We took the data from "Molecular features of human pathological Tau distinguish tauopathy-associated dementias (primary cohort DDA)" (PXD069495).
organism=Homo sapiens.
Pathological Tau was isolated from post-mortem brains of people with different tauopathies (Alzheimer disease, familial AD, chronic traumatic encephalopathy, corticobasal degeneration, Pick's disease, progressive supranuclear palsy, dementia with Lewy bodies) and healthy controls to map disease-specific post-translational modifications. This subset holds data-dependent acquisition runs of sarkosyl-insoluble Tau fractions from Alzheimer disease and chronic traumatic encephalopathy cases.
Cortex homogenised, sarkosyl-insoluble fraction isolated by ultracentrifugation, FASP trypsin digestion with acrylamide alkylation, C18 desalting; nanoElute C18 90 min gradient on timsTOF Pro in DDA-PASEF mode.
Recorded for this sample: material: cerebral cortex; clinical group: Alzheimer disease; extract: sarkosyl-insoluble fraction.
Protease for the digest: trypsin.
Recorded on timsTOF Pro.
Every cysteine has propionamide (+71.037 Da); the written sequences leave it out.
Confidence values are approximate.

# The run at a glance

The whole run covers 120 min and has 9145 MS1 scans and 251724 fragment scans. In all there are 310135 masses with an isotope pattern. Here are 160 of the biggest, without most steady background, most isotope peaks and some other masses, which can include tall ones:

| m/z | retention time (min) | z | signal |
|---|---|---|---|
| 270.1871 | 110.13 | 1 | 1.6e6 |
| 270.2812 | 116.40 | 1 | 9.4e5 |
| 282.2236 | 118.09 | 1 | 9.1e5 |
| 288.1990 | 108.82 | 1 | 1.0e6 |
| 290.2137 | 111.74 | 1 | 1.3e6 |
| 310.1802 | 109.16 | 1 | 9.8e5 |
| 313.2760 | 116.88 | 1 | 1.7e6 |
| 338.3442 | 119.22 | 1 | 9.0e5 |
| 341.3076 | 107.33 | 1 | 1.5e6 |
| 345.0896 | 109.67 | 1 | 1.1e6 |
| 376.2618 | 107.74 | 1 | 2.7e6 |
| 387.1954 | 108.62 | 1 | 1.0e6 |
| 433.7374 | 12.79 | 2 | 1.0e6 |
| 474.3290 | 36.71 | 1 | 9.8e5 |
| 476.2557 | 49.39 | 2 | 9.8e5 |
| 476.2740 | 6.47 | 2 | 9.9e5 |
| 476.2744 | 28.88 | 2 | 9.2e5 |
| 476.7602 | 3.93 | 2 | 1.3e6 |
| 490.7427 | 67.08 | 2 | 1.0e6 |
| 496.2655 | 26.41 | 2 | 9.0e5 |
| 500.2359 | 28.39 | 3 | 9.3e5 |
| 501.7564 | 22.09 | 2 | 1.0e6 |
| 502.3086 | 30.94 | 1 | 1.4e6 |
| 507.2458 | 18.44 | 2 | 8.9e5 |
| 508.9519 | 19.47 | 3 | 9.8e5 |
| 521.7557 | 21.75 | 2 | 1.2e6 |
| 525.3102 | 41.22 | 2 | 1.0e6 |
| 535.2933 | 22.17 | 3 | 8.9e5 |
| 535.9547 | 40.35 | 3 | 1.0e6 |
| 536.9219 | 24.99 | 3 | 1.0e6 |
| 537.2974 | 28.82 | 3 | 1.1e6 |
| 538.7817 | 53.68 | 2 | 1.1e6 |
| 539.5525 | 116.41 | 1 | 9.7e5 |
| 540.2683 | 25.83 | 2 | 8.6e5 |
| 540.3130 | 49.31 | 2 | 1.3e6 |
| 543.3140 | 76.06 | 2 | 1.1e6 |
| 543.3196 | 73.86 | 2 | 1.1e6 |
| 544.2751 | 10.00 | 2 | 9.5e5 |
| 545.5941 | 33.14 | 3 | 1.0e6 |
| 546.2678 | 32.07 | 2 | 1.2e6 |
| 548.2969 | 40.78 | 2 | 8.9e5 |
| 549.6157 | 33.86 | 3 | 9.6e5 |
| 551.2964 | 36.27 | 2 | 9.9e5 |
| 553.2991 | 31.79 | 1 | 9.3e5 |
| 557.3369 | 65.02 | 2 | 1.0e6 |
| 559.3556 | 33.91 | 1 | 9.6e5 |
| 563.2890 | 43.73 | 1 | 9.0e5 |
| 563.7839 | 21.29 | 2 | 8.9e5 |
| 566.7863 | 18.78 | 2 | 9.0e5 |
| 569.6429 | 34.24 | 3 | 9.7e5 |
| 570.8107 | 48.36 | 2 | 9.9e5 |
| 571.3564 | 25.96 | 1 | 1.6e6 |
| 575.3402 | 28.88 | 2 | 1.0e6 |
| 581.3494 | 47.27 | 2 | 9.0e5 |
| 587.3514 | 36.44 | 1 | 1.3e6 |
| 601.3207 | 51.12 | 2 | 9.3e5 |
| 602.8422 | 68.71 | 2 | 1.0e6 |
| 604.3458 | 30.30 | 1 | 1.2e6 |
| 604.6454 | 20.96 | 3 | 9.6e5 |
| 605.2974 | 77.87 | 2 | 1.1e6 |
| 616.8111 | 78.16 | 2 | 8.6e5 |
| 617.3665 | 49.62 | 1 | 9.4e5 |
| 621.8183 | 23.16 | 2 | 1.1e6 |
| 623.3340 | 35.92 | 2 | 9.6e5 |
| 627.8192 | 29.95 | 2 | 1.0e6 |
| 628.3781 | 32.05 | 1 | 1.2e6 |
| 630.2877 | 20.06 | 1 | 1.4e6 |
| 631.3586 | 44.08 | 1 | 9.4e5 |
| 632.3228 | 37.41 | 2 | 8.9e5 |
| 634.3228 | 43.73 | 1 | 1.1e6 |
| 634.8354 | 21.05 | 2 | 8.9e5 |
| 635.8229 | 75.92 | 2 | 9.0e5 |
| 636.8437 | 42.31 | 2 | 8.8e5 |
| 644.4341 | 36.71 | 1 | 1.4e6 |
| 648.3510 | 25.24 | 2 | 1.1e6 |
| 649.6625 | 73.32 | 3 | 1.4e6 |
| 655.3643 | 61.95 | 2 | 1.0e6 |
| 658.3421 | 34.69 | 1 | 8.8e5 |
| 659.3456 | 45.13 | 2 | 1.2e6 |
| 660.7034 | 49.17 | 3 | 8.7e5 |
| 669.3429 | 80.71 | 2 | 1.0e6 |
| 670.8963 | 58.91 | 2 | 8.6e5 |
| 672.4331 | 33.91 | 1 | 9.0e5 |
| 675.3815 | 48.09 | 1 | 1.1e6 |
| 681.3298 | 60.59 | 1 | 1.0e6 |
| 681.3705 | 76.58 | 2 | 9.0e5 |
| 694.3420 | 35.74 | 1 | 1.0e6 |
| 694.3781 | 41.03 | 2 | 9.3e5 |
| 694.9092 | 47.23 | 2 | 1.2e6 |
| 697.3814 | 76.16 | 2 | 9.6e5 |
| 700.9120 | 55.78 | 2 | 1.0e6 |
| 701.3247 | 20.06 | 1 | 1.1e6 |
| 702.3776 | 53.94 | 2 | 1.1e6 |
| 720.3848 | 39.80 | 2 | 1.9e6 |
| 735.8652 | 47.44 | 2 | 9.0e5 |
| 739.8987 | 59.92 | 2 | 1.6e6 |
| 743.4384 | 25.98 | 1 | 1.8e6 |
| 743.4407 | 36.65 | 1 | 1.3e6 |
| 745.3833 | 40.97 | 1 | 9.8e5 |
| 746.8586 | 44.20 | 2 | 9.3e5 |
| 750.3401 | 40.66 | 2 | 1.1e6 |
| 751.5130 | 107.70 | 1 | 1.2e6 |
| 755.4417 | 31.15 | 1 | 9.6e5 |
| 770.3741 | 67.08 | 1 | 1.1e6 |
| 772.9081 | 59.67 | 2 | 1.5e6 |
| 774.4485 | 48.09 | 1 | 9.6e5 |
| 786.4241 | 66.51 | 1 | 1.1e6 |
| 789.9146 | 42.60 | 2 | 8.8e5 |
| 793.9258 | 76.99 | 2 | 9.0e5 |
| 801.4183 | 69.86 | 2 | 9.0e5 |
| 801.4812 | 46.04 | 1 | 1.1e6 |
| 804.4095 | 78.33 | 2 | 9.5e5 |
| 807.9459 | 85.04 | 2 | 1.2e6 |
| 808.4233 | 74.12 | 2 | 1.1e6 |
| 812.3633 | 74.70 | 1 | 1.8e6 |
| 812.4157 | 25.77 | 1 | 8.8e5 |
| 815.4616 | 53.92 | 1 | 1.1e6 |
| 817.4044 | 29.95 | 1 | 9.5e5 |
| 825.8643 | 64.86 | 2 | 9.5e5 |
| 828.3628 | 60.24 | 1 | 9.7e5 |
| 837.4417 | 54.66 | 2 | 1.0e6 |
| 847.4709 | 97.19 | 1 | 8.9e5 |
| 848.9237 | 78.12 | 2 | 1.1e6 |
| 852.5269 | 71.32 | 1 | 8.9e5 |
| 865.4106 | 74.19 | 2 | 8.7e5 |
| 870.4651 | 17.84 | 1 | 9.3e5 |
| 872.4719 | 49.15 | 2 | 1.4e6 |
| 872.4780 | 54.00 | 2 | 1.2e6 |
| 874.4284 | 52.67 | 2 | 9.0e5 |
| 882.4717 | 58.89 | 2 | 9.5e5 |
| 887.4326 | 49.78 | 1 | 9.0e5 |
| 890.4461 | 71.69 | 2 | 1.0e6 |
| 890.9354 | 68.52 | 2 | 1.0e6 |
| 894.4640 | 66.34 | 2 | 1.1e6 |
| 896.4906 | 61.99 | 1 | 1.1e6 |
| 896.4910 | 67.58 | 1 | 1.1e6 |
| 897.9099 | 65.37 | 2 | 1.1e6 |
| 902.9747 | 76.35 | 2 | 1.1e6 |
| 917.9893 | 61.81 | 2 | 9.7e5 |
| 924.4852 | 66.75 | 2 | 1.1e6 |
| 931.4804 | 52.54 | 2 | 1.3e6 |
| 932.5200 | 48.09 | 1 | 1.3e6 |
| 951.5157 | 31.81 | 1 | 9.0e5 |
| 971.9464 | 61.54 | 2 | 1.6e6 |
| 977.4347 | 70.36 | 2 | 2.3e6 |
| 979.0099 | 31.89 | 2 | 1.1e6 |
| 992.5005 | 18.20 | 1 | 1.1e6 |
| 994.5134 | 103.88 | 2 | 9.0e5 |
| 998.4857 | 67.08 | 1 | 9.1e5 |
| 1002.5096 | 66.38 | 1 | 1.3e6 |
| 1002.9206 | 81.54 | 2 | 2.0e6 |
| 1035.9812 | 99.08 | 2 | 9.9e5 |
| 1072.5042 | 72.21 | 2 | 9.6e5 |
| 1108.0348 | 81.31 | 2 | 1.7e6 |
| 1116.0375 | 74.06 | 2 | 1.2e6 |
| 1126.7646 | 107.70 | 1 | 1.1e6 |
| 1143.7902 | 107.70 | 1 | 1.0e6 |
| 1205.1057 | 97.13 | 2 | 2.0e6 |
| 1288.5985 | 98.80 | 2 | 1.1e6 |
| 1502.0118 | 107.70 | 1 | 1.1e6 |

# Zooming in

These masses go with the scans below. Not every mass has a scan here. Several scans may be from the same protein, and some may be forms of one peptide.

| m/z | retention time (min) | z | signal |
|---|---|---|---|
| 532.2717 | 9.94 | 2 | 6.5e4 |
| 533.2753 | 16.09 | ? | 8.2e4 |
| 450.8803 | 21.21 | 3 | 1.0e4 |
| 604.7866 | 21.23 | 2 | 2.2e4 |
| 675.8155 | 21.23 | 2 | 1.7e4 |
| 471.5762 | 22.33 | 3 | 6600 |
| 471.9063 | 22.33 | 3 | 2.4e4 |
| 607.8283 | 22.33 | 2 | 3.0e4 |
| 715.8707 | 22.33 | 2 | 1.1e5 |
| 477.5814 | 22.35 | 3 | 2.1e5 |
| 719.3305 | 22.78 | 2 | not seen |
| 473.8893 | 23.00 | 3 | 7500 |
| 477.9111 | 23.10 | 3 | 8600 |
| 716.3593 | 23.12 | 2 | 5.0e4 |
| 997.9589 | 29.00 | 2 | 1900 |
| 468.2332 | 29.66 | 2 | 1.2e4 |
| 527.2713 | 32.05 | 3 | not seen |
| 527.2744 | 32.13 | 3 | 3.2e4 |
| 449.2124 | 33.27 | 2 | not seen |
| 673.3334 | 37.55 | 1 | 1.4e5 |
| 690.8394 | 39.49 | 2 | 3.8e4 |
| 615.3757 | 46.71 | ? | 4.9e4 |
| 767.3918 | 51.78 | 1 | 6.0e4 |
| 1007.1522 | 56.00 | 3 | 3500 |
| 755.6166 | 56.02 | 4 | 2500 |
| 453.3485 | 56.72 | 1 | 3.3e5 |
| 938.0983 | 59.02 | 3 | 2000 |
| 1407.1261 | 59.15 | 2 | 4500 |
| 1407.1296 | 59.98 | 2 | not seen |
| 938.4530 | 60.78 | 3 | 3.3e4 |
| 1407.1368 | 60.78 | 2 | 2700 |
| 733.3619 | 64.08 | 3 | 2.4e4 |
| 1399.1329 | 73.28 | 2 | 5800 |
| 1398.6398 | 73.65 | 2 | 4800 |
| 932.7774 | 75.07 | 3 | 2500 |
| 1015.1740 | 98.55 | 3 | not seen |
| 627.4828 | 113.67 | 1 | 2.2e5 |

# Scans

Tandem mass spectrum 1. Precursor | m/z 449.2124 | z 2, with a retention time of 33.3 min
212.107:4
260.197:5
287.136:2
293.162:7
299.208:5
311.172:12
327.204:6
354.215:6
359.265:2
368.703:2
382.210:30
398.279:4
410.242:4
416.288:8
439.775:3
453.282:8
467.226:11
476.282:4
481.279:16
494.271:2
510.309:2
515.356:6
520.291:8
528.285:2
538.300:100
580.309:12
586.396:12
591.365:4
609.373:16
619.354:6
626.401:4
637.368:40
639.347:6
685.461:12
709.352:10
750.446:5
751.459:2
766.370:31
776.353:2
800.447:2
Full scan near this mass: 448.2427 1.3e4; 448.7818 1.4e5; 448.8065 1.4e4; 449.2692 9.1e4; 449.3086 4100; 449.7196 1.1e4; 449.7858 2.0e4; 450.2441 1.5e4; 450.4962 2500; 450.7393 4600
Candidates: {"MGELYER": 0.98}
Explained peaks: {"y6": 766.370, "y4": 580.309, "y3": 467.226, "y5": 709.352, "y2-NH3": 287.136}

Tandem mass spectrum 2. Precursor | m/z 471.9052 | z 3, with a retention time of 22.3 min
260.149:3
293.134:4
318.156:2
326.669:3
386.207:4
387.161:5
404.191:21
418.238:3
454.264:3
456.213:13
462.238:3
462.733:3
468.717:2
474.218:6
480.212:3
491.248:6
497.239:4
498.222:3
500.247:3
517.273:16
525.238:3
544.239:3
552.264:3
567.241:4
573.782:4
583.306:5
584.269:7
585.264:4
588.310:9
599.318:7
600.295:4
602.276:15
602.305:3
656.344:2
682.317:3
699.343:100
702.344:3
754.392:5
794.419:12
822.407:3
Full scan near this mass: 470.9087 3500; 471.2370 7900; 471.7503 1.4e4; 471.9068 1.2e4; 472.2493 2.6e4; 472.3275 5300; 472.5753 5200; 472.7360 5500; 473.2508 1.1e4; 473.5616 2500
Candidates: {"SEKEQLQ[Ammonia-loss]ALNDR": 0.75, "none of these": 0.25}
Explained peaks: {"y6": 699.343, "y3": 404.191, "y4": 517.273, "b5": 602.276, "b4-H2O": 456.213, "y7-H2O": 794.419, "y5": 588.310, "y10++": 599.318, "b5-H2O": 584.269, "b4": 474.218, "y3-NH3": 387.161, "b9-NH3++": 497.239, "internal KEQ": 386.207, "b5-NH3++": 293.134, "y8-NH3++": 462.238, "y6-NH3": 682.317, "y4-NH3": 500.247}

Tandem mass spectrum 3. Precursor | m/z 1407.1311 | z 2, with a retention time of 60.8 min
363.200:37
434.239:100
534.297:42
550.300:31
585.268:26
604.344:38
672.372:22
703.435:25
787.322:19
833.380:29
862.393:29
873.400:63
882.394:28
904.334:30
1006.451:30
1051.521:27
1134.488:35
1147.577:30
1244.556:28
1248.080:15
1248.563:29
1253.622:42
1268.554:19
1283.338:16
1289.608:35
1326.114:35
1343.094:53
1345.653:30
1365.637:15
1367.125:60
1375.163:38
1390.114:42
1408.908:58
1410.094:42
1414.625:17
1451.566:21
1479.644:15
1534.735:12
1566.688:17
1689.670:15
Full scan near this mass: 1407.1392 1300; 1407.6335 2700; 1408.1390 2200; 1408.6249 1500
Candidates: {"GAGAASSTDSLDTLSN[Deamidated]GPEGCM[Oxidation]VAVATSR": 0.70, "GAGAASSTDSLDTLSN[Deamidated]GP[Oxidation]EGCMVAVATSR": 0.15, "none of these": 0.15}
Same sequence; the site is what is uncertain.
Explained peaks for the leading candidate: {"y4": 434.239, "y27++": 1343.094, "y6": 604.344, "y3": 363.200, "b13": 1134.488, "y12-H2O": 1289.608, "y17-NH3++": 882.394, "b8-H2O": 585.268, "b10-H2O": 787.322, "y15": 1566.688, "y14": 1479.644}

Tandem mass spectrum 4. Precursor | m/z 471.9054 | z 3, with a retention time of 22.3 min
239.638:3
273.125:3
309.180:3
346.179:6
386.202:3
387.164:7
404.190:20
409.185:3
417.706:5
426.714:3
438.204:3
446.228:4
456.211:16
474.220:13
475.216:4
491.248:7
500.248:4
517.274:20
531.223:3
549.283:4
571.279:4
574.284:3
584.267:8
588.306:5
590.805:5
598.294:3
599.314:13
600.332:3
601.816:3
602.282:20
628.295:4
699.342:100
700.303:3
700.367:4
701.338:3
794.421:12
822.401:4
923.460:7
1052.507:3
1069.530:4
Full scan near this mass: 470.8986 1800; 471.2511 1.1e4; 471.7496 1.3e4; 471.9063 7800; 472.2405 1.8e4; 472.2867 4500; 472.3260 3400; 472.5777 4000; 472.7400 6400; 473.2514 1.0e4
Candidates: no confident match

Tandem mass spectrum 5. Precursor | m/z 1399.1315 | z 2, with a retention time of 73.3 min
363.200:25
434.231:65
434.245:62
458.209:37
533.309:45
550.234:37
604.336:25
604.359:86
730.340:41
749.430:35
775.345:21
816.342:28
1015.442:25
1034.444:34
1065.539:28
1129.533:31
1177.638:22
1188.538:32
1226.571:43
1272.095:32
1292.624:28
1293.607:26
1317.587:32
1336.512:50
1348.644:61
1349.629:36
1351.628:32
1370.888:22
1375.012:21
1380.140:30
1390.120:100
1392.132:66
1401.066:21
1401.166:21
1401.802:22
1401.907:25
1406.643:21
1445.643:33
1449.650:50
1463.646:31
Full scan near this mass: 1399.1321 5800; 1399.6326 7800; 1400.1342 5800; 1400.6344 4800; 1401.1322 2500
Candidates: {"GAGAASSTDSLDTLSN[Deamidated]GPEGCMVAVATSR": 0.75, "none of these": 0.25}
Explained peaks: {"prec-H2O++": 1390.120, "y4": 434.231, "y13": 1348.644, "b16": 1449.650, "y5": 533.309, "y24-H2O++": 1226.571, "y14-H2O": 1445.643, "y14": 1463.646, "y10": 1065.539, "y3": 363.200, "b12-H2O": 1015.442, "y6": 604.336}

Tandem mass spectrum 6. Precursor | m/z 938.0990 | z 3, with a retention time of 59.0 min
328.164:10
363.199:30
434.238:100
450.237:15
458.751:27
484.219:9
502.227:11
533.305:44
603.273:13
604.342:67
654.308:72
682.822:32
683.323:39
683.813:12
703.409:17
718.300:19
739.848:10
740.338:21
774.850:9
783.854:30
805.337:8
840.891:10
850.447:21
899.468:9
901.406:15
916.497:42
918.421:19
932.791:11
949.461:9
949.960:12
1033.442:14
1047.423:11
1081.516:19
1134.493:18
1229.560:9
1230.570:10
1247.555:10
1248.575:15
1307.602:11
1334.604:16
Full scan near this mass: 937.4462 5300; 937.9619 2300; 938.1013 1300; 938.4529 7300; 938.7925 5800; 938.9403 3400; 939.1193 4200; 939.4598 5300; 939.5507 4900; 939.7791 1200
Candidates: {"GAGAASSTDSLDTLSNGPEGCM[Oxidation]VAVATSR": 0.99}
Explained peaks: {"y4": 434.238, "y12++": 654.308, "y6": 604.342, "y5": 533.305, "y13++ M+1": 683.323, "y13++": 682.822, "y3": 363.199, "y8": 850.447, "y10": 1081.516, "b9": 718.300, "b11": 918.421, "b13": 1134.493, "y7": 703.409, "b15": 1334.604, "b12": 1033.442, "b8": 603.273, "b7": 502.227, "y12": 1307.602, "y14++": 739.848, "b5": 328.164, "b14-H2O M+1": 1230.570, "b7-H2O": 484.219, "y15-NH3++": 774.850, "b14-H2O": 1229.560, "b10": 805.337}

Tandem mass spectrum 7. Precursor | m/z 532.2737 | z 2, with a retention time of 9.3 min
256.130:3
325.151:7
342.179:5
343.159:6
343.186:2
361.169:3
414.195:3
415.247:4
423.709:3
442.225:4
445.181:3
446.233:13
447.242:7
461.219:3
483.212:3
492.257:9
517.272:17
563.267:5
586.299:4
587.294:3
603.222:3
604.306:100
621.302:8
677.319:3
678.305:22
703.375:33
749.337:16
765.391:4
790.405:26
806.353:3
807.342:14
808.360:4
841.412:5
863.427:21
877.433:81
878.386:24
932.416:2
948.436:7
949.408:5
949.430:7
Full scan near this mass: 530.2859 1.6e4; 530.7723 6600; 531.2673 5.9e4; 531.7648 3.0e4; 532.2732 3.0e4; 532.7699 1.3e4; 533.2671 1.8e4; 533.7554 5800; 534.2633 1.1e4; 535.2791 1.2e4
Candidates: {"SVSSVSASPSR": 0.99}
Explained peaks: {"y6": 604.306, "y9": 877.433, "y7": 703.375, "y8": 790.405, "y5": 517.272, "y4": 446.233, "b4-H2O": 343.159, "y3-NH3": 342.179, "y6-H2O": 586.299, "b5-H2O": 442.225, "b3-H2O": 256.130, "b4": 361.169, "y7-H2O++": 343.186}

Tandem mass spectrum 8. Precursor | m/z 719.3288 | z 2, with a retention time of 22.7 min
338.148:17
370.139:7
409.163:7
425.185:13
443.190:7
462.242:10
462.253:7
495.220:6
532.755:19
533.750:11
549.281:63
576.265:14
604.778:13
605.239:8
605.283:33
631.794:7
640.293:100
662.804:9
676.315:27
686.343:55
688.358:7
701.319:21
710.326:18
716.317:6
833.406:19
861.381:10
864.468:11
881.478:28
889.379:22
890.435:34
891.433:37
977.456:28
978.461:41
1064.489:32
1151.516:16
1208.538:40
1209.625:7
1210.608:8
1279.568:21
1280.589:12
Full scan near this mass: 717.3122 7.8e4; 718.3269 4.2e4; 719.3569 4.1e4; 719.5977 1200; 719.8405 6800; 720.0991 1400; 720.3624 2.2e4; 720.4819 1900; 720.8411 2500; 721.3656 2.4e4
Candidates: {"SAAGSSSGFHSWTR": 0.99}
Explained peaks: {"y12++": 640.293, "y4": 549.281, "y5": 686.343, "y11": 1208.538, "y7 M+1": 891.433, "y7": 890.435, "y9": 1064.489, "y8": 977.456, "b10": 889.379, "y12": 1279.568, "y6": 833.406, "y9++": 532.755, "prec-H2O++": 710.326, "y10": 1151.516, "y10++": 576.265, "y11++": 604.778, "y3": 462.242, "a10": 861.381, "b6-H2O": 443.190, "y12-NH3++": 631.794}

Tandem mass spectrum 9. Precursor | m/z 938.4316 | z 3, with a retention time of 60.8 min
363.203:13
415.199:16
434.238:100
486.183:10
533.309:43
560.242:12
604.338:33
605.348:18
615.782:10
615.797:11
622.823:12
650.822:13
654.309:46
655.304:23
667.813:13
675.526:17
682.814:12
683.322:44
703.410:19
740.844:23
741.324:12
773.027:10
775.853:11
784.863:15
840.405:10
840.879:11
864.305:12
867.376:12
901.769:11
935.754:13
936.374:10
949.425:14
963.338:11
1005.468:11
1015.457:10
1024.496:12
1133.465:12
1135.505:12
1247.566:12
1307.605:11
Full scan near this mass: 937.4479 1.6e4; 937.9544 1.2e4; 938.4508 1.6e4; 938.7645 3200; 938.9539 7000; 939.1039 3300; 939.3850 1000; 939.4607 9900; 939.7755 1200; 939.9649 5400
Against scan 6, this peptide measures about 1.00 Da heavier. Shared peaks include scan 6's y3, y4, y5, y6, y7, y12, y12++ and y13++.
Candidates: {"GAGAASSTDSLDTLSN[Deamidated]GPEGCM[Oxidation]VAVATSR": 0.55, "GAGAASSTDSLDTLSNGPEGCM[Oxidation]VAVATSR isolated at M+1": 0.35, "none of these": 0.10}
The 1 Da shift has two readings: isotope or deamidation.
Explained peaks for the leading candidate: {"y4": 434.238, "y12++": 654.309, "y5": 533.309, "y6": 604.338, "y7": 703.410, "b6": 415.199, "y3": 363.203, "y13-CH4SO++": 650.822, "y13++": 682.814, "b14": 1247.566, "y9": 1024.496, "y12": 1307.605, "y16++": 840.405}

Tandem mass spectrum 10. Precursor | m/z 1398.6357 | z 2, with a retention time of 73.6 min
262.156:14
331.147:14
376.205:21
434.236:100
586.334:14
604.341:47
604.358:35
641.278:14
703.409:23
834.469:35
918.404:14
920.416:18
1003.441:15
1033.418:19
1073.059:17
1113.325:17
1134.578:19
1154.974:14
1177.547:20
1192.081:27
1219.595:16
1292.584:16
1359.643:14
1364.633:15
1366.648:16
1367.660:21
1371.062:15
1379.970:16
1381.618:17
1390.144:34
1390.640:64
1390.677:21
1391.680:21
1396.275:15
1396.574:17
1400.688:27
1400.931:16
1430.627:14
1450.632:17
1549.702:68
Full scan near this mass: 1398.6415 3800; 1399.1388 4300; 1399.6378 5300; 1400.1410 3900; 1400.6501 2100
Against scan 6, this peptide measures about 16.02 Da lighter. Recurring here: scan 6's b11, y4, y6 and y7.
Candidates: {"GAGAASSTDSLDTLSNGPEGCMVAVATSR": 0.60, "none of these": 0.40}
Explained peaks: {"y4": 434.236, "y15": 1549.702, "prec-NH3++ M+1": 1390.640, "y6": 604.341, "prec-NH3++": 1390.144, "y7": 703.409, "y11-NH3": 1177.547, "b11": 918.404, "b16-H2O": 1430.627, "y6-H2O": 586.334, "y2": 262.156}

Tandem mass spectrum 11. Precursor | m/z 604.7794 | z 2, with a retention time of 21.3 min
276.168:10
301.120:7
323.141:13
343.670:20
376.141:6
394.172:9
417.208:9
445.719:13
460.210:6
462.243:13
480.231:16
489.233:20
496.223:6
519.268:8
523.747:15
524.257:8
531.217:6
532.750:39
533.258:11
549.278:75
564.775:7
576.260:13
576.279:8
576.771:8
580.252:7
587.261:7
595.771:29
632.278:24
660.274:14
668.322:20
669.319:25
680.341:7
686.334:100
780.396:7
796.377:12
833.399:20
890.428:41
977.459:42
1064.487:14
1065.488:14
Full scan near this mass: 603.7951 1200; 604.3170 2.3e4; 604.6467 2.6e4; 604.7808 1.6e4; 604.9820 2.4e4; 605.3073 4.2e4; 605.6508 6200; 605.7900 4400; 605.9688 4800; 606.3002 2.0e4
Relative to scan 8, the neutral mass is about 229.10 Da lighter. Recurring here: that scan's y4, y5, y6, y7, y8, y9, y9++ and y10++. Moved by the same mass: scan 8's b10 to 660.274 (b7 here).
Candidates: {"GSSSGFHSWTR": 0.99}
Explained peaks: {"y5": 686.334, "y4": 549.278, "y8": 977.459, "y7": 890.428, "y9++": 532.750, "prec-H2O++": 595.771, "y5-NH3": 669.319, "a7": 632.278, "y5++": 343.670, "y6": 833.399, "y8++": 489.233, "y5-H2O": 668.322, "y8-H2O++": 480.231, "y9-H2O++": 523.747, "y9 M+1": 1065.488, "b7": 660.274, "y9": 1064.487, "y7++": 445.719, "y10++": 576.260, "y3": 462.243, "y2": 276.168, "y6++": 417.208, "b4-H2O": 301.120, "b5": 376.141}

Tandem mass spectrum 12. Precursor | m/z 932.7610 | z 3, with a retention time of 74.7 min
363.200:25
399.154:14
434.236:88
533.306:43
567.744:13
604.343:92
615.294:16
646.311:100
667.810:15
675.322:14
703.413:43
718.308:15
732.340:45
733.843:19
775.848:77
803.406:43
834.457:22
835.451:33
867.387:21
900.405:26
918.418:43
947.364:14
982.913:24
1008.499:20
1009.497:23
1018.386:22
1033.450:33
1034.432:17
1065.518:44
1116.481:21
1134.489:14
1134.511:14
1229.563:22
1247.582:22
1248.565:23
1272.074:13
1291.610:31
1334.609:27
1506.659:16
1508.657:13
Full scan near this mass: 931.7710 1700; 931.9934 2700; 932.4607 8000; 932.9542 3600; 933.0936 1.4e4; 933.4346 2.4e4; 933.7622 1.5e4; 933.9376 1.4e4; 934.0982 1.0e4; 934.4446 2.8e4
Against scan 6, this peptide measures about 16.01 Da lighter. Shared peaks include that scan's b12, b13, b15, y3, y4, y5, y6 and y7. Shifted by that mass, divided by the ion's charge: that scan's y10 to 1065.518, y12 to 1291.610, y12++ to 646.311.
Candidates: {"GAGAASSTDSLDTLSNGPEGCMVAVATSR": 0.99}
Explained peaks: {"y12++": 646.311, "y6": 604.343, "y4": 434.236, "y10": 1065.518, "y7": 703.413, "b11": 918.418, "y5": 533.306, "b12": 1033.450, "y12": 1291.610, "b15": 1334.609, "b11-H2O": 900.405, "y3": 363.200, "y9 M+1": 1009.497, "b14-H2O": 1229.563, "y8": 834.457, "b14": 1247.582, "b13-H2O": 1116.481, "y9": 1008.499, "b9": 718.308, "b13": 1134.489}

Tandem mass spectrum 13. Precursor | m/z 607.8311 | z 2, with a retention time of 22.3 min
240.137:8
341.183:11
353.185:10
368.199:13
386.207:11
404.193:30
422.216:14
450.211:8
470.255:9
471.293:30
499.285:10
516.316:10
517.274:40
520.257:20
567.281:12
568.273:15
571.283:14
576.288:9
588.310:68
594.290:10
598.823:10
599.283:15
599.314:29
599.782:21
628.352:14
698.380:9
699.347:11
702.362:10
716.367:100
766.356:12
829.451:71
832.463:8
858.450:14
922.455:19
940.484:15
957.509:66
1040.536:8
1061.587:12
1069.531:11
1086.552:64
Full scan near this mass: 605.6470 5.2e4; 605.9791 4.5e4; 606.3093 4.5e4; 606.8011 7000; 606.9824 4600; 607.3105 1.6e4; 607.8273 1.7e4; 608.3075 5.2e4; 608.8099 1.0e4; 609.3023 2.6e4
Candidates: {"KEQLQALNDR": 0.99}
Explained peaks: {"y6": 716.367, "y7": 829.451, "y5": 588.310, "y8": 957.509, "y9": 1086.552, "y4": 517.274, "a4": 471.293, "prec-NH3++": 599.314, "y8-NH3": 940.484, "y5-NH3": 571.283, "y9-NH3": 1069.531, "b3": 386.207, "b6-NH3++": 341.183, "y6-NH3": 699.347, "prec-H2O++": 598.823, "b4": 499.285, "y8-H2O++": 470.255, "b6": 698.380, "b9": 1040.536}

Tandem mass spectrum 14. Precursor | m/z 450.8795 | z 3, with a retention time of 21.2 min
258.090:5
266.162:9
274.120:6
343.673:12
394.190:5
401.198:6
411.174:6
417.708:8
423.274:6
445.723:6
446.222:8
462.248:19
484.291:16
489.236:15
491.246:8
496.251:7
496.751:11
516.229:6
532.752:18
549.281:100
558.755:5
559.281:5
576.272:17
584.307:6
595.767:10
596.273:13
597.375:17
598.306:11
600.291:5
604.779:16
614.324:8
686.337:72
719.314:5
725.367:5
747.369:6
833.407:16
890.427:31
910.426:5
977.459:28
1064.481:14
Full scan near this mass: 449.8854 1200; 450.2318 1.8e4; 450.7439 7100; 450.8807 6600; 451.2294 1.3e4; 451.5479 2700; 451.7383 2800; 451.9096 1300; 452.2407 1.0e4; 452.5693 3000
Relative to scan 8, the neutral mass is about 87.03 Da lighter. Recurring here: that scan's y5, y6, y7, y8, y9, y9++, y10++ and y11++.
Candidates: {"AAGSSSGFHSWTR": 0.99}
Explained peaks: {"y4": 549.281, "y5": 686.337, "y7": 890.427, "y8": 977.459, "y3": 462.248, "y9++": 532.752, "y10++": 576.272, "y11++": 604.779, "y6": 833.407, "y8++": 489.236, "y9": 1064.481, "y11-NH3++": 596.273, "y5++": 343.673, "y11-H2O++": 595.767, "internal SW": 274.120, "y7++": 445.723}

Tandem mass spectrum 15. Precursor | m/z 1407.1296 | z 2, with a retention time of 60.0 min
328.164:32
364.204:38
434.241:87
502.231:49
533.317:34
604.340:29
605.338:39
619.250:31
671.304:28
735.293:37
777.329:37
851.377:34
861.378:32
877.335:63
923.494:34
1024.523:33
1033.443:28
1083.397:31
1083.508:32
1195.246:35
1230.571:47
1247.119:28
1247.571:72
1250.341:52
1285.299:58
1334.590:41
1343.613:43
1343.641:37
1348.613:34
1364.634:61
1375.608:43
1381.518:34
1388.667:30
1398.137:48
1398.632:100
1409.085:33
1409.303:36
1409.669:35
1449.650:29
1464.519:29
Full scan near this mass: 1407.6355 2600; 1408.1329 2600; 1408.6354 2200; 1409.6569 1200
Compared with scan 6, the neutral mass is about 0.97 Da heavier. Recurring here: scan 6's b5, b7, b12, b15, y4 and y6.
Candidates: {"GAGAASSTDSLDTLSN[Deamidated]GPEGCM[Oxidation]VAVATSR": 0.65, "GAGAASSTDSLDTLSN[Deamidated]GP[Oxidation]EGCMVAVATSR": 0.10, "none of these": 0.25}
Same sequence; the site is what is uncertain.
Explained peaks for the leading candidate: {"prec-NH3++": 1398.632, "y4": 434.241, "b14": 1247.571, "y13": 1364.634, "b7": 502.231, "prec-H2O++": 1398.137, "b15": 1334.590, "b5": 328.164, "y6": 604.340, "b16": 1449.650, "b12": 1033.443}

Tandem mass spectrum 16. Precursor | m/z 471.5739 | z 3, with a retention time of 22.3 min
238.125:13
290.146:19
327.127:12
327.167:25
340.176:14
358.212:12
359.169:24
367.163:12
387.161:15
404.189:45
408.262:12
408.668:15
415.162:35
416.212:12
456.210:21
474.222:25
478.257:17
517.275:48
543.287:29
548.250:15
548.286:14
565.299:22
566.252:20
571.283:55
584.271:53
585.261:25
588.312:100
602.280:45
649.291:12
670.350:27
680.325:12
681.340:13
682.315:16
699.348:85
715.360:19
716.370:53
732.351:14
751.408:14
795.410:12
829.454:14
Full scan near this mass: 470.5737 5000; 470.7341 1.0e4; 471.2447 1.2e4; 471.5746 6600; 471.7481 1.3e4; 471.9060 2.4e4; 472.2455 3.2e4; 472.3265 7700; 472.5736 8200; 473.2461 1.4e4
Candidates: {"S[Dehydrated]EKEQLQALNDR": 0.40, "SE[Dehydrated]KEQLQALNDR": 0.25, "SEKE[Dehydrated]QLQALNDR": 0.15, "none of these": 0.20}
Same sequence; the site is what is uncertain.
Explained peaks for the leading candidate: {"y5": 588.312, "y6-NH3": 699.348, "y5-NH3": 571.283, "b5": 584.271, "y6": 716.370, "y4": 517.275, "y3": 404.189, "b3": 327.167, "b4": 456.210, "b5-H2O": 566.252, "y2": 290.146, "y3-NH3": 387.161, "b6-H2O++": 340.176, "y7": 829.454, "b6-NH3": 680.325}

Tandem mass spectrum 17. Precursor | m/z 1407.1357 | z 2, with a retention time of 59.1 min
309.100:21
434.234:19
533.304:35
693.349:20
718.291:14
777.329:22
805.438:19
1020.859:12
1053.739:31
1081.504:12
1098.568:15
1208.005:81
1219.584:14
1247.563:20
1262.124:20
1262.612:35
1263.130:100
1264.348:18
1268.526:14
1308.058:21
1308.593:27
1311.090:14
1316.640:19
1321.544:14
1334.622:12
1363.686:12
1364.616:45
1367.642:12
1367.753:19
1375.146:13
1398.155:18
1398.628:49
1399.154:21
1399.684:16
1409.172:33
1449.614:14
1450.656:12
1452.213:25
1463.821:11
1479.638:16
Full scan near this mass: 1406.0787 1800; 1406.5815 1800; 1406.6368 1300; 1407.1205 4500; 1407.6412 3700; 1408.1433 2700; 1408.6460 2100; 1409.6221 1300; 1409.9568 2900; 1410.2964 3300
Relative to scan 6, the neutral mass is about 0.98 Da heavier. Recurring here: that scan's b9, b15, y4, y5 and y10.
Candidates: {"GAGAASSTDSLDTLSN[Deamidated]GPEGCM[Oxidation]VAVATSR": 0.85, "none of these": 0.15}
Explained peaks: {"prec-NH3++": 1398.628, "y13": 1364.616, "y5": 533.304, "b14": 1247.563, "y4": 434.234, "y14": 1479.638, "b16": 1449.614, "b9": 718.291, "y10": 1081.504, "b15": 1334.622}

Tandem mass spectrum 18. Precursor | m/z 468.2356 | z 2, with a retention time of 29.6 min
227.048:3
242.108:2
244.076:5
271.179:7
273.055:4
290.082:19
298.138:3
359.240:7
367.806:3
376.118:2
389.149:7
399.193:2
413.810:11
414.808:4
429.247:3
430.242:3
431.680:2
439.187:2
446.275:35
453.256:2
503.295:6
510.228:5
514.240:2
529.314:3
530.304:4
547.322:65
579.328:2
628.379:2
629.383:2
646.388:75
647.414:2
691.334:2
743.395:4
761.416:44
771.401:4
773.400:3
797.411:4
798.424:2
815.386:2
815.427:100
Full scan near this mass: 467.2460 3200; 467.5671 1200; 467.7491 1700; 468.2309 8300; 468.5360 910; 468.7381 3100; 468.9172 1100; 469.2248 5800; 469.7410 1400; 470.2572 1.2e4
Candidates: {"CDVTSALR": 0.99}
Explained peaks: {"y6": 646.388, "y5": 547.322, "y7": 761.416, "y4": 446.275, "b2": 290.082, "b3": 389.149, "y3": 359.240, "y2-NH3": 271.179, "y7-H2O": 743.395, "y5-H2O": 529.314, "y4-NH3": 429.247, "y6-H2O": 628.379}

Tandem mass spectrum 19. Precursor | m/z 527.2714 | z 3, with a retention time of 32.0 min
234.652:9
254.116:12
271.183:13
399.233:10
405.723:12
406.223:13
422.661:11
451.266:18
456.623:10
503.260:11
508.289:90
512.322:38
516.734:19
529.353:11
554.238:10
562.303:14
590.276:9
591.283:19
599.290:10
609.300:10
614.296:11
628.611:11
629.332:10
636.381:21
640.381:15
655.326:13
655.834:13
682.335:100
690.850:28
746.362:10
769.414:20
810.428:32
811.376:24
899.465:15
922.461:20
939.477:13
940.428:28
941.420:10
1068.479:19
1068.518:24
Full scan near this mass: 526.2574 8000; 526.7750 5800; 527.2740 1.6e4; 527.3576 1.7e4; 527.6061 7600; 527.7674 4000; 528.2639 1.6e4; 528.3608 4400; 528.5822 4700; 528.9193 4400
Candidates: {"KAQALQEECGYLR": 0.99}
Explained peaks: {"y5": 682.335, "y4": 508.289, "b5": 512.322, "y7": 940.428, "y6": 811.376, "b7": 769.414, "y8": 1068.479, "y9++": 591.283, "y3": 451.266, "b6": 640.381, "b4": 399.233}

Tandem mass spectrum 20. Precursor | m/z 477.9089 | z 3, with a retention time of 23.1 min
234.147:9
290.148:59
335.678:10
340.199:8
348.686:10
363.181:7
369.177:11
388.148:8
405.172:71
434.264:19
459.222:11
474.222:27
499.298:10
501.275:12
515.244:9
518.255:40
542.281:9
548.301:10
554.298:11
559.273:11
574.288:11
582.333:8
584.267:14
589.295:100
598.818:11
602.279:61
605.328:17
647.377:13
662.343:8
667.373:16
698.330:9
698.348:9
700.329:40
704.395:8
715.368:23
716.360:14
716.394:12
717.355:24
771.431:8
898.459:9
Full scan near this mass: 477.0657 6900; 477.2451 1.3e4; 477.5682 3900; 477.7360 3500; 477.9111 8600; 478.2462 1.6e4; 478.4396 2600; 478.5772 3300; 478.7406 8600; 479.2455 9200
Candidates: {"SEKEQLQALN[Deamidated]DR": 0.99}
Explained peaks: {"y5": 589.295, "y3": 405.172, "b5": 602.279, "y2": 290.148, "y4": 518.255, "y6-NH3": 700.329, "b4": 474.222, "y6": 717.355, "b6": 715.368, "b5-H2O": 584.267, "prec++": 716.360, "a5": 574.288, "internal EKEQ": 515.244, "b6-NH3": 698.330, "y3-NH3": 388.148}

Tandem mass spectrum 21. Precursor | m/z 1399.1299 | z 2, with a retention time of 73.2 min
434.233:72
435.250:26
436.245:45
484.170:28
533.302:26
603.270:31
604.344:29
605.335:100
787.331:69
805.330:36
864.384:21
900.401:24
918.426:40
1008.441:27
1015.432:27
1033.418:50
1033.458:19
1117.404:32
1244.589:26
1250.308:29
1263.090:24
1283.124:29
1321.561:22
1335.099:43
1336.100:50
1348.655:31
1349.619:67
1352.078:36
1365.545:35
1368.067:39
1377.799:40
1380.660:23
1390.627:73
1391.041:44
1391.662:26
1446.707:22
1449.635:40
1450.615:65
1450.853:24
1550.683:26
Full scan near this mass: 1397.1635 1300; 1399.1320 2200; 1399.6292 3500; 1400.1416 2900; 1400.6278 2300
Relative to scan 12, this peptide measures about 0.98 Da heavier. The peaks in common include scan 12's b11, b12, y4, y5 and y6.
Candidates: {"GAGAASSTDSLDTLSN[Deamidated]GPEGCMVAVATSR": 0.60, "none of these": 0.40}
Explained peaks: {"prec-NH3++": 1390.627, "y4": 434.233, "b10-H2O": 787.331, "y27++": 1335.099, "b11": 918.426, "b16": 1449.635, "b10": 805.330, "y13": 1348.655, "b8": 603.270, "y6": 604.344, "b12-H2O": 1015.432, "y15": 1550.683, "y5": 533.302, "b11-H2O": 900.401, "b12": 1033.458}

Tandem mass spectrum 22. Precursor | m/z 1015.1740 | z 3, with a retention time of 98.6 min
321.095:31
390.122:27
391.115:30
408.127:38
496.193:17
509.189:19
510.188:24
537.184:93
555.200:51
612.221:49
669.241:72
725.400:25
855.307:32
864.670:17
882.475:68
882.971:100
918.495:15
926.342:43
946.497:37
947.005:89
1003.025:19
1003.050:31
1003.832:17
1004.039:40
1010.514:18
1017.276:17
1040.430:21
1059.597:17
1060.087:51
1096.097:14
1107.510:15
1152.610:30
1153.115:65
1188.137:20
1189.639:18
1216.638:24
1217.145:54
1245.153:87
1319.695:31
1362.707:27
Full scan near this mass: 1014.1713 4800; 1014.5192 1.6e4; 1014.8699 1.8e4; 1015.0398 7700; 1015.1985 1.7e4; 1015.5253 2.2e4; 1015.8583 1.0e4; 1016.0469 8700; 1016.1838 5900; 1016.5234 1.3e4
Candidates: {"[Acetyl]-M[Oxidation]MSFGGADALLGAPFAPLHGGGSLHYALAR": 0.70, "[Acetyl]-MM[Oxidation]SFGGADALLGAPFAPLHGGGSLHYALAR": 0.20}
Same sequence; the site is what is uncertain.
Explained peaks for the leading candidate: {"y17++ M+1": 882.971, "b4-H2O": 537.184, "y26++": 1245.153, "b6": 669.241, "y17++": 882.475, "y23++ M+1": 1153.115, "y25++ M+1": 1217.145, "b4": 555.200, "b5": 612.221, "b9": 926.342, "b3": 408.127, "y19++": 946.497, "b8": 855.307, "b2": 321.095, "y20++": 1003.050, "y23++": 1152.610, "b3-H2O": 390.122, "y25++": 1216.638, "y24++": 1188.137, "y21++": 1059.597}

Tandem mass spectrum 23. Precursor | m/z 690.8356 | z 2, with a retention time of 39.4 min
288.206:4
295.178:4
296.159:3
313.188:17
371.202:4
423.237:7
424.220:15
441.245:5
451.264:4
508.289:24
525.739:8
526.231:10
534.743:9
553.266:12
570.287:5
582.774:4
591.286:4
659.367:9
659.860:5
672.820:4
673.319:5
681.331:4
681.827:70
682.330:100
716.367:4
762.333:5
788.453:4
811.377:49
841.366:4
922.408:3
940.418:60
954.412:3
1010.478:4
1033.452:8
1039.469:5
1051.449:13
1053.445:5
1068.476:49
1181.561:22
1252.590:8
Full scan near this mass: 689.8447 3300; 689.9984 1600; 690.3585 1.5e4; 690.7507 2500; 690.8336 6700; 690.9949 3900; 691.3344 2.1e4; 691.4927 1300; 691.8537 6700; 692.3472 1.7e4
Against scan 19, this peptide measures about 199.14 Da lighter. The peaks in common include scan 19's y3, y4, y5, y6, y7, y8 and y9++. Moved by the same mass: that scan's b5 to 313.188 (b3 here), b6 to 441.245 (b4 here), b7 to 570.287 (b5 here).
Candidates: {"QALQEECGYLR": 0.99}
Explained peaks: {"y5": 682.330, "prec-H2O++": 681.827, "y7": 940.418, "y8": 1068.476, "y6": 811.377, "y4": 508.289, "y9": 1181.561, "b3": 313.188, "b4-NH3": 424.220, "y8-NH3": 1051.449, "b5-NH3": 553.266, "y8-NH3++": 526.231, "y8++": 534.743, "y10": 1252.590, "y8-H2O++": 525.739, "b4-H2O": 423.237, "b5": 570.287, "b4": 441.245, "y9-NH3++": 582.774, "y9++": 591.286, "b6-H2O": 681.331, "y2": 288.206, "b3-H2O": 295.178, "y3": 451.264, "b3-NH3": 296.159, "y7-H2O": 922.408}

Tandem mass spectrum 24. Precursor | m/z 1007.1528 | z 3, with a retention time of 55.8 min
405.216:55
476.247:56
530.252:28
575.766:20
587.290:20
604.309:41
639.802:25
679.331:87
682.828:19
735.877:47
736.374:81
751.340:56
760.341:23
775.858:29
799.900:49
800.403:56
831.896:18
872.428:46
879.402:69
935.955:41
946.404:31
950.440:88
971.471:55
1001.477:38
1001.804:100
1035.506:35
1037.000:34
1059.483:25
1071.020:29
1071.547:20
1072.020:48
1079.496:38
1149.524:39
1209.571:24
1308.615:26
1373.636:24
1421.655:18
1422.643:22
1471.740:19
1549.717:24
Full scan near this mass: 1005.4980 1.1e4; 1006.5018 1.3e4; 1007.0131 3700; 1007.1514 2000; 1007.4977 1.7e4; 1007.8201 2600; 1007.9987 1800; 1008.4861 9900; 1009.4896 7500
Candidates: {"HHQEEVGELLGQIQGSGAAQAQM[Oxidation]QAETR": 0.99}
Explained peaks: {"prec-NH3+++ M+1": 1001.804, "y8": 950.440, "b12++": 679.331, "b13++ M+1": 736.374, "y7": 879.402, "y4": 476.247, "b14++ M+1": 800.403, "y6": 751.340, "y3": 405.216, "b19++": 971.471, "b14++": 799.900, "b13++": 735.877, "y5": 604.309, "b18++": 935.955, "y10": 1149.524, "prec-NH3+++": 1001.477, "b20++": 1035.506, "b8": 946.404, "b21++": 1071.020, "b9++": 530.252, "b9": 1059.483, "y15": 1549.717, "b6": 760.341, "y13++": 682.828, "y16++": 831.896, "y14": 1421.655}

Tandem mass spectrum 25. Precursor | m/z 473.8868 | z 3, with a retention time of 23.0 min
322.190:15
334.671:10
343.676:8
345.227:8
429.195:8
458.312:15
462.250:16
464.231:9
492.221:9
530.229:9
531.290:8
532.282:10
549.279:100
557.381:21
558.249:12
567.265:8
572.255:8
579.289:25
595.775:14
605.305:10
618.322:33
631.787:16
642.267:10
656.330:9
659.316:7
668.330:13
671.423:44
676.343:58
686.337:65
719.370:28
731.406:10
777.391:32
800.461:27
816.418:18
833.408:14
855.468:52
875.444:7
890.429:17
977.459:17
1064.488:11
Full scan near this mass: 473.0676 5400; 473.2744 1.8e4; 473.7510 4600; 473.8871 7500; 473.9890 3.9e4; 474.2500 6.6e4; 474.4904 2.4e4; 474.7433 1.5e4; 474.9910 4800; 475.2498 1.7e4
Compared with scan 8, the neutral mass is about 18.00 Da lighter. The peaks in common include scan 8's y3, y4, y5, y6, y7, y8 and y9. Moved by the same mass, divided by the ion's charge: scan 8's y10++ to 567.265, y11++ to 595.775.
Candidates: {"SAAGS[Dehydrated]SSGFHSWTR": 0.70, "SAAGSS[Dehydrated]SGFHSWTR": 0.15}
Same sequence; the site is what is uncertain.
Explained peaks for the leading candidate: {"y4": 549.279, "y5": 686.337, "y8": 977.459, "y7": 890.429, "y3": 462.250, "y6": 833.408, "y11++": 595.775, "y5-H2O": 668.330, "y10-H2O++": 558.249, "y9": 1064.488, "y5-H2O++": 334.671, "b7": 530.229, "y5++": 343.676, "y10++": 567.265}

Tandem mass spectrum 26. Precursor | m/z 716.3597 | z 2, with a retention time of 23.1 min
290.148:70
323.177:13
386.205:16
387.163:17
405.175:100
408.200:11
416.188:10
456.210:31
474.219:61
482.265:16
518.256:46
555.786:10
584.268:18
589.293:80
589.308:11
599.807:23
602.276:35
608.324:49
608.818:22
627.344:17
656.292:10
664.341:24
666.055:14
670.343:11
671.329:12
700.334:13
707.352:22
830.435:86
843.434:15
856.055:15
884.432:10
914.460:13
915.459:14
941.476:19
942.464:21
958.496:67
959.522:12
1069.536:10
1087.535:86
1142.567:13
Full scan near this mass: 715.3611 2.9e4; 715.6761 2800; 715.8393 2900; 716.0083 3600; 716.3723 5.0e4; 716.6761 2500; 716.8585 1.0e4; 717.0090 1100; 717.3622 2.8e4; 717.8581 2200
Same neutral mass as scan 20, at another charge and at about the same time. Shared peaks include scan 20's b4, b5, y2, y3, y4 and y5.
Candidates: {"SEKEQLQALN[Deamidated]DR": 0.99}
Explained peaks: {"y3": 405.175, "y9": 1087.535, "y7": 830.435, "y5": 589.293, "y2": 290.148, "y8": 958.496, "b4": 474.219, "y10++": 608.324, "y4": 518.256, "b5": 602.276, "b4-H2O": 456.210, "y10-NH3++": 599.807, "prec-H2O++": 707.352, "y8-NH3": 941.476, "b5-H2O": 584.268, "y3-H2O": 387.163, "internal KEQ": 386.205, "b8 M+1": 915.459, "b10": 1142.567, "b8": 914.460, "y6-NH3": 700.334, "y9-H2O": 1069.536}

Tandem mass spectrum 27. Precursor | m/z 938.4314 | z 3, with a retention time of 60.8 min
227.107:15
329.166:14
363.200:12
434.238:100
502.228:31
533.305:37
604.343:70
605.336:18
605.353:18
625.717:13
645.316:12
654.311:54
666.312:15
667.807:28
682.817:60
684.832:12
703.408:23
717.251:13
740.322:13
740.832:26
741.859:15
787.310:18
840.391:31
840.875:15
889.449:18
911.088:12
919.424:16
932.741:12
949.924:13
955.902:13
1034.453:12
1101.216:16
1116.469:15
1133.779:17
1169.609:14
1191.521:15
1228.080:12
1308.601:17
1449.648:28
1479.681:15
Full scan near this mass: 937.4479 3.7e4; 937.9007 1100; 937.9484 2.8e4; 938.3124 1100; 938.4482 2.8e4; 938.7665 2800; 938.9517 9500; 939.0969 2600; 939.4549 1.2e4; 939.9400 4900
Relative to scan 6, this peptide measures about 1.00 Da heavier. The peaks in common include scan 6's b7, y3, y4, y5, y6, y7, y12++ and y13++.
Candidates: {"GAGAASSTDSLDTLSN[Deamidated]GPEGCM[Oxidation]VAVATSR": 0.70, "GAGAASSTDSLDTLSN[Deamidated]GP[Oxidation]EGCMVAVATSR": 0.10, "GAGAASSTDSLDTLSNGPEGCM[Oxidation]VAVATSR isolated at M+1": 0.05, "none of these": 0.15}
Explained peaks for the leading candidate: {"y4": 434.238, "y6": 604.343, "y13++": 682.817, "y12++": 654.311, "y5": 533.305, "b7": 502.228, "y16++": 840.391, "b16": 1449.648, "y7": 703.408, "y28+++": 919.424, "y14": 1479.681, "b13-H2O": 1116.469, "y23-NH3++": 1191.521, "y3": 363.200, "prec-NH3+++": 932.741}

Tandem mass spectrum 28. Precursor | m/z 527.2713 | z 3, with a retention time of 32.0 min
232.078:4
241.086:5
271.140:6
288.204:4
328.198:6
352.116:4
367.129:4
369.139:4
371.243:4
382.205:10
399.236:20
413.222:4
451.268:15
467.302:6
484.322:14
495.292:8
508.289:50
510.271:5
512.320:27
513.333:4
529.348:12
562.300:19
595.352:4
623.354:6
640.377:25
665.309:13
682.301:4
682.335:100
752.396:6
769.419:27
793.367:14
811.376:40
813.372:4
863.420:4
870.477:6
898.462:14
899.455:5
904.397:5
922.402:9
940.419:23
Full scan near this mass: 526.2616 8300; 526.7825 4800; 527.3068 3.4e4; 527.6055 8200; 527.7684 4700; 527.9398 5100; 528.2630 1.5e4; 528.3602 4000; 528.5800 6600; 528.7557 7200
Same precursor as scan 19 and at about the same time. The peaks in common include scan 19's b5, b6, b7, y3, y4, y5, y6 and y7.
Candidates: {"KAQALQEECGYLR": 0.99}
Explained peaks: {"y5": 682.335, "y4": 508.289, "y6": 811.376, "b7": 769.419, "b5": 512.320, "b6": 640.377, "y7": 940.419, "b4": 399.236, "y3": 451.268, "a5": 484.322, "y6-H2O": 793.367, "b8": 898.462, "y5-NH3": 665.309, "b4-NH3": 382.205, "y7-H2O": 922.402, "b5-NH3": 495.292, "internal AQA": 271.140, "b6-NH3": 623.354, "b7-NH3": 752.396, "b3": 328.198, "a4": 371.243, "y2": 288.204}

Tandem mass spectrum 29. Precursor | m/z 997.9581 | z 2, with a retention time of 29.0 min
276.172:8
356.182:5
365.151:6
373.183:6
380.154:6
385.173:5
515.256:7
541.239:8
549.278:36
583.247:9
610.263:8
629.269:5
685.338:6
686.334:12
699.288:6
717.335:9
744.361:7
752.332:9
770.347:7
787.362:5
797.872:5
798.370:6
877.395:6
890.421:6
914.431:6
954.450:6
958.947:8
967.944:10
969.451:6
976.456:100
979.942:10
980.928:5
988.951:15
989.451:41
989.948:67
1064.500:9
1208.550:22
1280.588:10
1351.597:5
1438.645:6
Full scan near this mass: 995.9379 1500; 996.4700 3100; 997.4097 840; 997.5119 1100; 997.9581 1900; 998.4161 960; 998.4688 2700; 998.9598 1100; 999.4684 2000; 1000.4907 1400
Candidates: no reliable match

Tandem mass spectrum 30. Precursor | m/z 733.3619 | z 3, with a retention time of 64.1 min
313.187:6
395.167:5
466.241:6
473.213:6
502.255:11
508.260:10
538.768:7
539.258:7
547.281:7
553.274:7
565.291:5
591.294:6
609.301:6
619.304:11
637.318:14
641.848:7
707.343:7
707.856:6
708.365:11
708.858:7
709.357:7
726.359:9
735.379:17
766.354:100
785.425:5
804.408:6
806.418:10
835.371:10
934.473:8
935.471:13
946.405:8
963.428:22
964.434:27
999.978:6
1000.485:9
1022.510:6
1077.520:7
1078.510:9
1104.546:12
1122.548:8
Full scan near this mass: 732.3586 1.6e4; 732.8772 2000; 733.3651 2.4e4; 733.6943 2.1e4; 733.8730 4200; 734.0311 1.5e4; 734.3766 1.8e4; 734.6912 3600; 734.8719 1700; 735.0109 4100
Candidates: {"AQLEGHAVQSTLQS[Dehydrated]EEWFR": 0.70, "AQLEGHAVQSTLQSE[Dehydrated]EWFR": 0.15, "AQLEGHAVQSTLQSEE[Dehydrated]WFR": 0.05}
Same sequence; the site is what is uncertain.
Explained peaks for the leading candidate: {"y5": 766.354, "y7": 963.428, "y4": 637.318, "b11-H2O": 1104.546, "y4-H2O": 619.304, "b10-H2O++": 502.255, "y3": 508.260, "b8": 806.418, "y6": 835.371, "y17++ M+1": 1000.485, "y7-NH3": 946.405, "b9": 934.473, "b11": 1122.548, "b11-NH3++": 553.274, "y8++": 538.768, "b7": 707.343, "b3": 313.187, "b14-H2O++": 707.856, "y17++": 999.978, "y7-H2O++": 473.213, "internal EGHA": 395.167}

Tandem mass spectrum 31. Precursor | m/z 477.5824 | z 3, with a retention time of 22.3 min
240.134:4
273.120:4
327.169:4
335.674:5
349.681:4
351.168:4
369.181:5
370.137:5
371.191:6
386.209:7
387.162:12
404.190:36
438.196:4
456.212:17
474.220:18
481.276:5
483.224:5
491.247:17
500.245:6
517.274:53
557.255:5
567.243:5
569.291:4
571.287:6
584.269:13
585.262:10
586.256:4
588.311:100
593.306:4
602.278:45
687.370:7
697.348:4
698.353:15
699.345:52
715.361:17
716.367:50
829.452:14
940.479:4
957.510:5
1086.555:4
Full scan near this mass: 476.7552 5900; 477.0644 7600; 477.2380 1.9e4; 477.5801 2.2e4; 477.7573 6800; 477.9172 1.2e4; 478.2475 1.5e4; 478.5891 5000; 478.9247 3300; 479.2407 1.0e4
Relative to scan 26, this peptide measures about 0.98 Da lighter. Shared peaks include scan 26's b4 and b5. Shifted by that mass: scan 26's y3 to 404.190, y4 to 517.274, y5 to 588.311, y7 to 829.452, y8 to 957.510.
Candidates: {"SEKEQLQALNDR": 0.99}
Explained peaks: {"y5": 588.311, "y4": 517.274, "y6-NH3": 699.345, "y6": 716.367, "b5": 602.278, "y3": 404.190, "b4": 474.220, "b6": 715.361, "b4-H2O": 456.212, "y6-H2O": 698.353, "y7": 829.452, "b5-H2O": 584.269, "y3-NH3": 387.162, "a6": 687.370, "internal EQL": 371.191, "y4-NH3": 500.245, "y8": 957.510, "y9": 1086.555, "y6-H2O++": 349.681, "y8-NH3": 940.479, "y2-NH3": 273.120, "b3-H2O": 327.169, "b6-H2O": 697.348}

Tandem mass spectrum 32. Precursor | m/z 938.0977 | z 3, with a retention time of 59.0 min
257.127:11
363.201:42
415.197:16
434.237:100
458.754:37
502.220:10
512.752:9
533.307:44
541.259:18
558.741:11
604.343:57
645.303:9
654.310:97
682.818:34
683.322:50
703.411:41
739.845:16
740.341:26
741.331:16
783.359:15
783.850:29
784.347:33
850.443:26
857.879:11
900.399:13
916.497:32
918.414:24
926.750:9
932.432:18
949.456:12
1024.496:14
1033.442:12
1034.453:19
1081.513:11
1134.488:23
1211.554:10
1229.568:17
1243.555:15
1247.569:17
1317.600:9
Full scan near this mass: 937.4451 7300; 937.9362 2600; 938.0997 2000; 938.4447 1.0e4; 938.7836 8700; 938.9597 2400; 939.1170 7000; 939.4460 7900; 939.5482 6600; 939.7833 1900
The same precursor as scan 6 and at about the same time. Shared peaks include that scan's y5, y6, y7, y8, y10, y12++, y13++ and y14++.
Candidates: {"GAGAASSTDSLDTLSNGPEGCM[Oxidation]VAVATSR": 0.99}
Explained peaks: {"y4": 434.237, "y12++": 654.310, "y6": 604.343, "y13++ M+1": 683.322, "y5": 533.307, "y3": 363.201, "y7": 703.411, "y13++": 682.818, "y8": 850.443, "y14++ M+1": 740.341, "b11": 918.414, "b13": 1134.488, "prec-NH3+++": 932.432, "y10++": 541.259, "b14-H2O": 1229.568, "b14": 1247.569, "y14++": 739.845, "b6": 415.197, "y15++": 783.359, "y9": 1024.496, "b11-H2O": 900.399, "b12": 1033.442, "y10": 1081.513, "b4": 257.127, "b7": 502.220, "y9++": 512.752, "y12-H2O++": 645.303}

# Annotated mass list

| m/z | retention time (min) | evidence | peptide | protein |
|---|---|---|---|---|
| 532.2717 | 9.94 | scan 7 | SVSSVSASPSR | NEFH |
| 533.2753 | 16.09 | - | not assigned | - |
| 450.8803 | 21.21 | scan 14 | AAGSSSGFHSWTR | NEFH |
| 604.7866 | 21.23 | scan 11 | GSSSGFHSWTR | NEFH |
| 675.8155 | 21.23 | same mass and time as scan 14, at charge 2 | AAGSSSGFHSWTR | NEFH |
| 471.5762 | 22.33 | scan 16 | S[Dehydrated]EKEQLQALNDR (only a guess) | NEFH, if the peptide is right |
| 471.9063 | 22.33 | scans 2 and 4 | SEKEQLQ[Ammonia-loss]ALNDR (uncertain) | NEFH, if the peptide is right |
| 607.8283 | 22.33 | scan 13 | KEQLQALNDR | NEFH |
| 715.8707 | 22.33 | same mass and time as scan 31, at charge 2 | SEKEQLQALNDR | NEFH |
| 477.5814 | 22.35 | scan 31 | SEKEQLQALNDR | NEFH |
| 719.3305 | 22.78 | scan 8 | SAAGSSSGFHSWTR | NEFH |
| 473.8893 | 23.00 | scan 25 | SAAGS[Dehydrated]SSGFHSWTR (site uncertain) | NEFH |
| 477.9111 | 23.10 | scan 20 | SEKEQLQALN[Deamidated]DR | NEFH |
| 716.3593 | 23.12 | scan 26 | SEKEQLQALN[Deamidated]DR | NEFH |
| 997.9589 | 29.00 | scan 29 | not assigned | - |
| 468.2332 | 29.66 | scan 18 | CDVTSALR | NEFH |
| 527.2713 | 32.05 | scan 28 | KAQALQEECGYLR | NEFH |
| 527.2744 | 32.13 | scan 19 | KAQALQEECGYLR | NEFH |
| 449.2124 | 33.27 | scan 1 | MGELYER | NEFH |
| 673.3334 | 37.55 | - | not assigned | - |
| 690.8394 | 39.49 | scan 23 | QALQEECGYLR | NEFH |
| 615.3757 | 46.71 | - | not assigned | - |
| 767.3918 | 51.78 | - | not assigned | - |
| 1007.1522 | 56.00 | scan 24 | HHQEEVGELLGQIQGSGAAQAQM[Oxidation]QAETR | NEFH |
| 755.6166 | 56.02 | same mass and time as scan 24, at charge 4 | HHQEEVGELLGQIQGSGAAQAQM[Oxidation]QAETR | NEFH |
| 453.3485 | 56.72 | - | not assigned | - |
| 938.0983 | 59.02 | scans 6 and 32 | GAGAASSTDSLDTLSNGPEGCM[Oxidation]VAVATSR | NEFH |
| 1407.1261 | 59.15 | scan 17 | GAGAASSTDSLDTLSN[Deamidated]GPEGCM[Oxidation]VAVATSR | NEFH |
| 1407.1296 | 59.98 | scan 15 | GAGAASSTDSLDTLSN[Deamidated]GPEGCM[Oxidation]VAVATSR (uncertain) | NEFH, if the peptide is right |
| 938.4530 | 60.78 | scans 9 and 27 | GAGAASSTDSLDTLSN[Deamidated]GPEGCM[Oxidation]VAVATSR (modification uncertain) | NEFH |
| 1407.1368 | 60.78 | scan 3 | GAGAASSTDSLDTLSN[Deamidated]GPEGCM[Oxidation]VAVATSR (uncertain) | NEFH, if the peptide is right |
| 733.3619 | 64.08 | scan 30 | AQLEGHAVQSTLQS[Dehydrated]EEWFR (site uncertain) | NEFH |
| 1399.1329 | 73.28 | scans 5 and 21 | GAGAASSTDSLDTLSN[Deamidated]GPEGCMVAVATSR (uncertain) | NEFH, if the peptide is right |
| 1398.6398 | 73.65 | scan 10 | GAGAASSTDSLDTLSNGPEGCMVAVATSR (uncertain) | NEFH, if the peptide is right |
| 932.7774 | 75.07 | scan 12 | GAGAASSTDSLDTLSNGPEGCMVAVATSR | NEFH |
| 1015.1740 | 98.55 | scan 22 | [Acetyl]-M[Oxidation]MSFGGADALLGAPFAPLHGGGSLHYALAR (site uncertain) | NEFH |
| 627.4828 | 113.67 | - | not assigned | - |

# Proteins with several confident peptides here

- Scans 1, 6, 7, 8, 9, 11, 12, 13, 14, 17, 18, 19, 20, 22, 23, 24, 25, 26, 27, 28, 30, 31 and 32: 14 peptides of Neurofilament heavy polypeptide (NEFH, P12036). These scans cover residues 1-30, 39-52, 54-64, 67-107, 142-148, 219-231, 233-260, 265-272 and 276-294 of its 1020 residues. Scans 2, 3, 5, 10, 15, 16 and 21 may belong here too.